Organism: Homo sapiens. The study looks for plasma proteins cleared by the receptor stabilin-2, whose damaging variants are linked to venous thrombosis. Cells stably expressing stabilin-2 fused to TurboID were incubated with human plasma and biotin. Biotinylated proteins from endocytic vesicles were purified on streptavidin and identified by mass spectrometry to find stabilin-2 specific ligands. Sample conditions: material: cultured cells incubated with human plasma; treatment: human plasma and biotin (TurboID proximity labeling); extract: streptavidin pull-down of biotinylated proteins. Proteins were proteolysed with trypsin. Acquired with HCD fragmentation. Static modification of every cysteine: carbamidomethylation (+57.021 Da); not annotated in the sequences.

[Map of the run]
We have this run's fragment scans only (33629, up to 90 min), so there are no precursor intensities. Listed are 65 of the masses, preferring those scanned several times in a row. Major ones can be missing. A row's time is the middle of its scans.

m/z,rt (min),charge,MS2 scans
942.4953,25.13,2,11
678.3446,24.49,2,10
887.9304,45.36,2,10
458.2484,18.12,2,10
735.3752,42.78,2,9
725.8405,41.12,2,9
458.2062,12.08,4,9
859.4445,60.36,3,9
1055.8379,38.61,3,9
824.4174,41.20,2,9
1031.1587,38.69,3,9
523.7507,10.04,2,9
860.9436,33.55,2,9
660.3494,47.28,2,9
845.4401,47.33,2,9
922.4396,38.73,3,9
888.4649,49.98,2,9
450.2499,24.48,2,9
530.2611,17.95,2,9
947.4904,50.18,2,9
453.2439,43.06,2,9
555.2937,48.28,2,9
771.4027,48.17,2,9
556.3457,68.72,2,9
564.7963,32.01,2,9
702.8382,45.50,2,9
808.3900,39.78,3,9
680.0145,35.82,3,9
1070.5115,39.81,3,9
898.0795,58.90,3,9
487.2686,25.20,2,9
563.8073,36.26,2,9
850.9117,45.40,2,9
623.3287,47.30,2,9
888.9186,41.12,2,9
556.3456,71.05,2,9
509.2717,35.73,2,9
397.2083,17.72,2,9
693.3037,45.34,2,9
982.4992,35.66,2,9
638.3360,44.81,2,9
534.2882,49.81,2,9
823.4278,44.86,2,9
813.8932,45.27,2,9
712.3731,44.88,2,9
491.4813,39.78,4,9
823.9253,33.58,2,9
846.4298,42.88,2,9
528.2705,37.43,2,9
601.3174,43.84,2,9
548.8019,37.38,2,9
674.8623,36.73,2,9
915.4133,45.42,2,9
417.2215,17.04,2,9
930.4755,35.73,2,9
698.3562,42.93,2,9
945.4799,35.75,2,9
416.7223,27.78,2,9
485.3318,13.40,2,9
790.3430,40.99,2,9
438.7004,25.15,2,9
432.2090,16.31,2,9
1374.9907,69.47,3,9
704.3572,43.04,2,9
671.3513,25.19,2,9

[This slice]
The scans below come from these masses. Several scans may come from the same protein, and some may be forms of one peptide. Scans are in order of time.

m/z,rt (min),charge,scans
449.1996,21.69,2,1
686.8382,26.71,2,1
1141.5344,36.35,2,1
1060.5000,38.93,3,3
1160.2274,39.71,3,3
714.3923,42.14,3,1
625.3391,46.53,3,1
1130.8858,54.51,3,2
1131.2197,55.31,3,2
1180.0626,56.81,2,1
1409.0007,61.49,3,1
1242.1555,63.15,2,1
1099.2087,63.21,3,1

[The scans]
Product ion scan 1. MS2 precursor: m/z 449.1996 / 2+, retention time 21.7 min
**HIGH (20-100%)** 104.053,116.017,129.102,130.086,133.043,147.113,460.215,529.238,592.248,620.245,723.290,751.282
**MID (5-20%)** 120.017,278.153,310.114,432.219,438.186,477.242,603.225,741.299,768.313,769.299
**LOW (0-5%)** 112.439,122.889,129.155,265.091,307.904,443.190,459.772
Best hit: RSSECMK (strong)
From: Neutral alpha-glucosidase AB (GANAB, Q14697)
Identified fragments:
* 147.113 = y1+
* 278.153 = y2+
* 438.186 = y3+
* 460.215 = b4+
* 620.245 = b5+
* 751.282 = b6+
* 129.102 = y1-H2O+
* 130.086 = y1-NH3+
* 443.190 = b4-NH3+
* 603.225 = b5-NH3+
* 432.219 = a4+
* 592.248 = a5+
* 723.290 = a6+
* 104.053 = Imm-M
* 133.043 = Imm-C(cam)

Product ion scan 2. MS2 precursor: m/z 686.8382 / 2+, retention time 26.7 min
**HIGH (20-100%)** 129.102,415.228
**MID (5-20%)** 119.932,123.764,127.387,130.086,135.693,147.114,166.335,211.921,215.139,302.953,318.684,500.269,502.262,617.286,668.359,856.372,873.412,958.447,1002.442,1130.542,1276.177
Best hit: ELKEQQDSPGNK (very strong)
From: Alpha-2-antiplasmin (SERPINF2, P08697)
Identified fragments:
* 147.114 = y1+
* 415.228 = y4+
* 502.262 = y5+
* 617.286 = y6+
* 873.412 = y8+
* 1002.442 = y9+
* 1130.542 = y10+
* 500.269 = b4+
* 958.447 = b8+
* 129.102 = y1-H2O+
* 130.086 = y1-NH3+
* 856.372 = y8-NH3+
* 215.139 = a2+

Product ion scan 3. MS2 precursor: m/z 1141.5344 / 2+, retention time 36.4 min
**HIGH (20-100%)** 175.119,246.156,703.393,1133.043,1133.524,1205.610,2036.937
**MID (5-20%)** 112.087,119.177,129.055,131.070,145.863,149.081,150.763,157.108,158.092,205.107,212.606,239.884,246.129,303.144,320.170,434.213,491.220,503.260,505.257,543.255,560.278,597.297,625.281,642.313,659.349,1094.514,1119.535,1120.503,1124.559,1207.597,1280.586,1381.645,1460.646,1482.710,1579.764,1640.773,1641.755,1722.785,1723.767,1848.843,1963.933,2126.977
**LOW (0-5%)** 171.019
Best hit: YRNAHSATTWSGQYVGGAEAR (very strong)
From: Streptavidin (P22629, Streptomyces avidinii), a common contaminant
Identified fragments:
* 175.119 = y1+
* 246.156 = y2+
* 503.260 = y5+
* 560.278 = y6+
* 659.349 = y7+
* 1094.514 = y11+
* 1280.586 = y12+
* 1381.645 = y13+
* 1482.710 = y14+
* 1640.773 = y16+
* 1848.843 = y18+
* 320.170 = b2+
* 434.213 = b3+
* 505.257 = b4+
* 642.313 = b5+
* 1460.646 = b13+
* 1722.785 = b15+
* 2036.937 = b19+
* 157.108 = y1-H2O+
* 158.092 = y1-NH3+
* 543.255 = y6-NH3+
* 303.144 = b2-NH3+
* 625.281 = b5-NH3+
* 1133.043 = p-NH3++
* 112.087 = Imm-R-NH3

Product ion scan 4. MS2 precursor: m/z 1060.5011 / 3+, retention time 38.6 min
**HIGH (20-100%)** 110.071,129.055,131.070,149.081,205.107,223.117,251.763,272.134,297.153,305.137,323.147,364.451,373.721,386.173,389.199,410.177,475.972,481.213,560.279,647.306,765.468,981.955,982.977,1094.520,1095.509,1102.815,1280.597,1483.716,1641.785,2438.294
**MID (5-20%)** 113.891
Best hit: QAPGKGLEWVAVM[+15.9949]SYN[+0.9840]GNNKHYADSVNGR (very weak); or QAPGKGLEWVAVM[+15.9949]SYNGNN[+0.9840]KHYADSVNGR (very weak); or QAPGKGLEWVAVM[+15.9949]SYNGN[+0.9840]NKHYADSVNGR (very weak)
From: Immunoglobulin gamma-1 heavy chain (P0DOX5), if the peptide is right
Identified fragments, assuming the first:
* 647.306 = y6+
* 297.153 = b3+
* 110.071 = Imm-H

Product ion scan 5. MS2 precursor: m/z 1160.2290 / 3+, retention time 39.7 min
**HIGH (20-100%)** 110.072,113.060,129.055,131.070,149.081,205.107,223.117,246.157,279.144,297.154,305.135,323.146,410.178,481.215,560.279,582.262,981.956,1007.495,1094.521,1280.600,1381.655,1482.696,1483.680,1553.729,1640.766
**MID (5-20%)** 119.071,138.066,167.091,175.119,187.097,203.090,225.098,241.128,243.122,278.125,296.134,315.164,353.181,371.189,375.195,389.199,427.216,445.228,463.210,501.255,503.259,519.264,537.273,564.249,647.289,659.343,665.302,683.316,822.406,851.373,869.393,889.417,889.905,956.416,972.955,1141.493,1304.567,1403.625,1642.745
Best hit: NAHSATTWSGQYVGGAEARINTQWLLTSGTTEA (strong)
From: Streptavidin (P22629, Streptomyces avidinii), a common contaminant
Identified fragments:
* 323.146 = b3+
* 410.178 = b4+
* 481.215 = b5+
* 582.262 = b6+
* 683.316 = b7+
* 869.393 = b8+
* 956.416 = b9+
* 1141.493 = b11+
* 1304.567 = b12+
* 1403.625 = b13+
* 972.955 = b19++
* 305.135 = b3-H2O+
* 463.210 = b5-H2O+
* 564.249 = b6-H2O+
* 665.302 = b7-H2O+
* 851.373 = b8-H2O+
* 278.125 = int AHS-H2O
* 296.134 = int AHS
* 110.072 = Imm-H

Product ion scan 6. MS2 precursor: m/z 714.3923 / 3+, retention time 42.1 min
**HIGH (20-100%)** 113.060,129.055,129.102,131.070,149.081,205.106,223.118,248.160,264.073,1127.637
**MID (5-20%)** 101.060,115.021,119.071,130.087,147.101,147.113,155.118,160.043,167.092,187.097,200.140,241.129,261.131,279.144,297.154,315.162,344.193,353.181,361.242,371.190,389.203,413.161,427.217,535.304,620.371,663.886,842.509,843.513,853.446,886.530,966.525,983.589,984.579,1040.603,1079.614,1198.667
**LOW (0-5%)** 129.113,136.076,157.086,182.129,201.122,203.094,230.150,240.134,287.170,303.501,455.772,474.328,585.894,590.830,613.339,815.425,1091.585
Best hit: not identified

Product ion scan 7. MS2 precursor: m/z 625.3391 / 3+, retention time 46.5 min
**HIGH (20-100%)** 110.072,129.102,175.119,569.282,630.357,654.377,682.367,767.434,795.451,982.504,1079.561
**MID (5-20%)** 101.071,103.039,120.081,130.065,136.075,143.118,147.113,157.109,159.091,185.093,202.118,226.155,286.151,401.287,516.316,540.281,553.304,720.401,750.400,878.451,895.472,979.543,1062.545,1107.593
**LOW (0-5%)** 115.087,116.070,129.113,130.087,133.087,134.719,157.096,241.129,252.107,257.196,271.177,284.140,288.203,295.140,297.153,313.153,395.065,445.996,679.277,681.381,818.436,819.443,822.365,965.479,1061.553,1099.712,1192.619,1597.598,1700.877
Best hit: REPWLLPSQHNDIIR (very strong)
From: Neutral alpha-glucosidase AB (GANAB, Q14697)
Identified fragments:
* 175.119 = y1+
* 288.203 = y2+
* 401.287 = y3+
* 516.316 = y4+
* 630.357 = y5+
* 895.472 = y7+
* 982.504 = y8+
* 1079.561 = y9+
* 540.281 = y9++
* 286.151 = b2+
* 569.282 = b4+
* 682.367 = b5+
* 795.451 = b6+
* 979.543 = b8+
* 1107.593 = b9+
* 157.109 = y1-H2O+
* 271.177 = y2-NH3+
* 878.451 = y7-NH3+
* 965.479 = y8-NH3+
* 1061.553 = y9-H2O+
* 1700.877 = y14-NH3+
* 129.113 = a1+
* 157.096 = int PS-CO
* 185.093 = int PS
* 252.107 = int HN
* 284.140 = int PW
* 679.277 = int PSQHND
* 101.071 = Imm-Q
* 110.072 = Imm-H
* 159.091 = Imm-W

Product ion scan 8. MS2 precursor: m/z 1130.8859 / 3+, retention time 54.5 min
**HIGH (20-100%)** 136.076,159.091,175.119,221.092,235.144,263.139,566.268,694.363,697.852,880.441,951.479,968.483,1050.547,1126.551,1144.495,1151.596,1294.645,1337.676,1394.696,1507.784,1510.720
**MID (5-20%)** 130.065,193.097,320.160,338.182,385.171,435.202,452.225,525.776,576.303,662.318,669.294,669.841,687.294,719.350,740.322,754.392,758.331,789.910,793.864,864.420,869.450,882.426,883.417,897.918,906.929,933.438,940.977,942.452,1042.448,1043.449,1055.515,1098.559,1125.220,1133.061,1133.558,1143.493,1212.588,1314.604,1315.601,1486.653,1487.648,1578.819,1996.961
Best hit: YVLTGRYDSAPATDGSGTALGWTVAWKNNYR (very strong)
From: Streptavidin (P22629, Streptomyces avidinii), a common contaminant
Identified fragments:
* 175.119 = y1+
* 338.182 = y2+
* 452.225 = y3+
* 566.268 = y4+
* 694.363 = y5+
* 880.441 = y6+
* 951.479 = y7+
* 1050.547 = y8+
* 525.776 = y8++
* 1151.596 = y9+
* 576.303 = y9++
* 1337.676 = y10+
* 1394.696 = y11+
* 697.852 = y11++
* 1507.784 = y12+
* 754.392 = y12++
* 1578.819 = y13+
* 789.910 = y13++
* 940.977 = y17++
* 1133.061 = y21++
* 263.139 = b2+
* 968.483 = b8+
* 1055.515 = b9+
* 1126.551 = b10+
* 1294.645 = b12+
* 1510.720 = b14+
* 906.929 = b18++
* 1996.961 = b20+
* 435.202 = y3-NH3+
* 897.918 = b18-H2O++
* 933.438 = b19-H2O++
* 235.144 = a2+
* 1098.559 = a10+
* 1125.220 = p-NH3+++
* 385.171 = int PATD
* 136.076 = Imm-Y
* 159.091 = Imm-W
* 1133.558 = y21++ iso1

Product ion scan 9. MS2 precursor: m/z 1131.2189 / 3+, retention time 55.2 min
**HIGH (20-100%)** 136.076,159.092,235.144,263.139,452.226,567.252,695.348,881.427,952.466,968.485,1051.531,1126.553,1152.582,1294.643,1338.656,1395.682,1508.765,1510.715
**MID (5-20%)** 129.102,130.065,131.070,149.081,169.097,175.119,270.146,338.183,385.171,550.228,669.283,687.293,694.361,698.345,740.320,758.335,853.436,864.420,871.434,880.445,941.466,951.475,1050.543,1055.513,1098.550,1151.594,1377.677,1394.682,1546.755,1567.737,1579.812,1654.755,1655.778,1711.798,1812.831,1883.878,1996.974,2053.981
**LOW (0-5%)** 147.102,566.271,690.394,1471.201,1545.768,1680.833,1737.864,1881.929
Compared with scan 8, this peptide measures about 1.00 Da heavier. The peaks in common include that scan's b9+, b10+, b12+, b14+, b20+, y1+, y2+ and y3+. Shifted by that mass: scan 8's y5+ to 695.348, y6+ to 881.427, y7+ to 952.466, y8+ to 1051.531, y9+ to 1152.582.
Best hit: YVLTGRYDSAPATDGSGTALGWTVAWKN[+0.9840]NYR (moderate); or YVLTGRYDSAPATDGSGTALGWTVAWKNN[+0.9840]YR (very weak)
The peaks do not settle the modification site.
From: Streptavidin (P22629, Streptomyces avidinii), a common contaminant
Identified fragments, assuming the first:
* 175.119 = y1+
* 338.183 = y2+
* 452.226 = y3+
* 567.252 = y4+
* 695.348 = y5+
* 881.427 = y6+
* 952.466 = y7+
* 1051.531 = y8+
* 1152.582 = y9+
* 1338.656 = y10+
* 1508.765 = y12+
* 1579.812 = y13+
* 1680.833 = y14+
* 1737.864 = y15+
* 1881.929 = y17+
* 941.466 = y17++
* 263.139 = b2+
* 690.394 = b6+
* 968.485 = b8+
* 1055.513 = b9+
* 1126.553 = b10+
* 1294.643 = b12+
* 1395.682 = b13+
* 698.345 = b13++
* 1510.715 = b14+
* 1567.737 = b15+
* 1654.755 = b16+
* 1711.798 = b17+
* 1812.831 = b18+
* 1883.878 = b19+
* 1996.974 = b20+
* 2053.981 = b21+
* 550.228 = y4-NH3+
* 1377.677 = b13-H2O+
* 235.144 = a2+
* 169.097 = int AP
* 270.146 = int PAT
* 385.171 = int PATD
* 136.076 = Imm-Y
* 159.092 = Imm-W

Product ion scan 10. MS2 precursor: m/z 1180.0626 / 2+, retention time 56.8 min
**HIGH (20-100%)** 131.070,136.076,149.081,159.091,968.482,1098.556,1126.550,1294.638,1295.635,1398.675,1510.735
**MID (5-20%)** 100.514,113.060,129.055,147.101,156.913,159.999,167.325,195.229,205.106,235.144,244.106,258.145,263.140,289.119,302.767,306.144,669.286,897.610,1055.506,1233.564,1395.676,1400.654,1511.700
Against scan 8, the neutral mass is about 1031.53 Da lighter. Recurring here: that scan's b2+, b8+, b9+, b10+, b12+ and b14+. Moved by the same mass: that scan's y10+ to 306.144 (y2+ here).
Best hit: YVLTGRYDSAPATDGSGTALGWT (strong)
From: Streptavidin (P22629, Streptomyces avidinii), a common contaminant
Identified fragments:
* 306.144 = y2+
* 1233.564 = y13+
* 263.140 = b2+
* 968.482 = b8+
* 1055.506 = b9+
* 1126.550 = b10+
* 1294.638 = b12+
* 1395.676 = b13+
* 1510.735 = b14+
* 235.144 = a2+
* 1098.556 = a10+
* 244.106 = int GW
* 136.076 = Imm-Y
* 159.091 = Imm-W
* 1295.635 = b12+ iso1

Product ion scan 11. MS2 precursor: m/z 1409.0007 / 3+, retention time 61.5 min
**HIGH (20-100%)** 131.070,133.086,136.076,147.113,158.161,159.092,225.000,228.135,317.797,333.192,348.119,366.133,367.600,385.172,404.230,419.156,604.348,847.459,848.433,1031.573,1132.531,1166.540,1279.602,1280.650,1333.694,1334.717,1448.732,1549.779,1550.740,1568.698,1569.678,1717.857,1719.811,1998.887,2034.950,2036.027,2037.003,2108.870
Best hit: LIM[+15.9949]GLDGATYDLEGHPQYLLDSNSWIEEMPSERLCR (weak)
From: Complement C4-A (C4A, P0C0L4) (or a close relative), if the peptide is right
Identified fragments:
* 1719.811 = y28++
* 1166.540 = b11+
* 1279.602 = b12+
* 136.076 = Imm-Y
* 159.092 = Imm-W

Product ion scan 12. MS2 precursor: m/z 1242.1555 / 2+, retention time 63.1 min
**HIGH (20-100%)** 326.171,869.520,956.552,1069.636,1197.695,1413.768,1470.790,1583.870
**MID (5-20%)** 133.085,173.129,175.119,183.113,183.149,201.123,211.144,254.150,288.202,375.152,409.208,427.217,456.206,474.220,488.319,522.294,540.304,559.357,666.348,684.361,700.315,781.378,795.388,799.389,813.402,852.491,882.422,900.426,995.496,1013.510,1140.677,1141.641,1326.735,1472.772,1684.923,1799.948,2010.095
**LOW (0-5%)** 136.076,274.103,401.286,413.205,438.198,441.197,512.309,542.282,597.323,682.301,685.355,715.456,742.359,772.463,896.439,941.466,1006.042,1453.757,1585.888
Best hit: VTASDPLDTLGSEGALSPGGVASLLR (very strong)
From: Complement C4-A (C4A, P0C0L4) (or a close relative)
Identified fragments:
* 175.119 = y1+
* 288.202 = y2+
* 401.286 = y3+
* 488.319 = y4+
* 559.357 = y5+
* 772.463 = y8+
* 869.520 = y9+
* 956.552 = y10+
* 1069.636 = y11+
* 1140.677 = y12+
* 1197.695 = y13+
* 1326.735 = y14+
* 1413.768 = y15+
* 1470.790 = y16+
* 1583.870 = y17+
* 1684.923 = y18+
* 1799.948 = y19+
* 2010.095 = y21+
* 201.123 = b2+
* 474.220 = b5+
* 684.361 = b7+
* 799.389 = b8+
* 900.426 = b9+
* 1013.510 = b10+
* 852.491 = y9-NH3+
* 1453.757 = y16-NH3+
* 183.113 = b2-H2O+
* 254.150 = b3-H2O+
* 456.206 = b5-H2O+
* 666.348 = b7-H2O+
* 781.378 = b8-H2O+
* 882.422 = b9-H2O+
* 995.496 = b10-H2O+
* 173.129 = a2+
* 183.149 = int PL-CO
* 211.144 = int PL
* 274.103 = int ASD
* 326.171 = int DPL
* 375.152 = int TASD
* 413.205 = int SDPL
* 427.217 = int PLDT
* 441.197 = int DPLD
* 540.304 = int PLDTL
* 597.323 = int PLDTLG

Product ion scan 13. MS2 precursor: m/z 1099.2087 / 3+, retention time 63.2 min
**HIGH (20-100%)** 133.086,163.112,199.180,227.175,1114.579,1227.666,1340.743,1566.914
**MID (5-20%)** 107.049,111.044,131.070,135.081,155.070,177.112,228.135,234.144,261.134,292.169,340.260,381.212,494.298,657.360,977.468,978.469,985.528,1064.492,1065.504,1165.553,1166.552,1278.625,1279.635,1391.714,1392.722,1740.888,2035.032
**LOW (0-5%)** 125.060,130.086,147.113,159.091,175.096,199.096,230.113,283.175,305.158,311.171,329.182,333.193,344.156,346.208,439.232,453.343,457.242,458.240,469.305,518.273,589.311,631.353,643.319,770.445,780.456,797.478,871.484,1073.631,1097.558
Best hit: WSGQYVGGAEARINTQWLLTSGTTEANAWK (strong)
From: Streptavidin (P22629, Streptomyces avidinii), a common contaminant
Identified fragments:
* 147.113 = y1+
* 333.193 = y2+
* 518.273 = y4+
* 589.311 = y5+
* 977.468 = y9+
* 1064.492 = y10+
* 1165.553 = y11+
* 1278.625 = y12+
* 1391.714 = y13+
* 130.086 = y1-NH3+
* 1279.635 = y24-NH3++
* 159.091 = Imm-W
* 978.469 = y9+ iso1
* 1065.504 = y10+ iso1
* 1166.552 = y11+ iso1

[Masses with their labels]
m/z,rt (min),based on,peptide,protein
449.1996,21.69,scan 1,RSSECMK,GANAB
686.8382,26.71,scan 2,ELKEQQDSPGNK,SERPINF2
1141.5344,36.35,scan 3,YRNAHSATTWSGQYVGGAEAR,"Streptavidin (P22629) of Streptomyces avidinii, a contaminant"
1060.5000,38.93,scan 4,QAPGKGLEWVAVM[+15.9949]SYN[+0.9840]GNNKHYADSVNGR (only a guess),"Immunoglobulin gamma-1 heavy chain (P0DOX5), if the peptide is right"
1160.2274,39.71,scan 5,NAHSATTWSGQYVGGAEARINTQWLLTSGTTEA,"Streptavidin (P22629) of Streptomyces avidinii, a contaminant"
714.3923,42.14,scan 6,unknown,-
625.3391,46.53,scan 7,REPWLLPSQHNDIIR,GANAB
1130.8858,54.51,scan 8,YVLTGRYDSAPATDGSGTALGWTVAWKNNYR,"Streptavidin (P22629) of Streptomyces avidinii, a contaminant"
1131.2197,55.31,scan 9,YVLTGRYDSAPATDGSGTALGWTVAWKN[+0.9840]NYR (site uncertain),"Streptavidin (P22629) of Streptomyces avidinii, a contaminant"
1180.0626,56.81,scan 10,YVLTGRYDSAPATDGSGTALGWT,"Streptavidin (P22629) of Streptomyces avidinii, a contaminant"
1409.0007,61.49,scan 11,LIM[+15.9949]GLDGATYDLEGHPQYLLDSNSWIEEMPSERLCR (uncertain),"C4A (or a close relative), if the peptide is right"
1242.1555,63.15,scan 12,VTASDPLDTLGSEGALSPGGVASLLR,C4A (or a close relative)
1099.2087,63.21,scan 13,WSGQYVGGAEARINTQWLLTSGTTEANAWK,"Streptavidin (P22629) of Streptomyces avidinii, a contaminant"

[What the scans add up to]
- Scans 1 and 7: 2 peptides of Neutral alpha-glucosidase AB (GANAB, Q14697). These scans cover residues 684-698 and 818-824 of its 944 residues.
- Scans 3, 5, 8, 9, 10 and 13: 5 peptides of Streptavidin (P22629, Streptomyces avidinii), a common contaminant. These scans cover residues 78-145 of its 183 residues.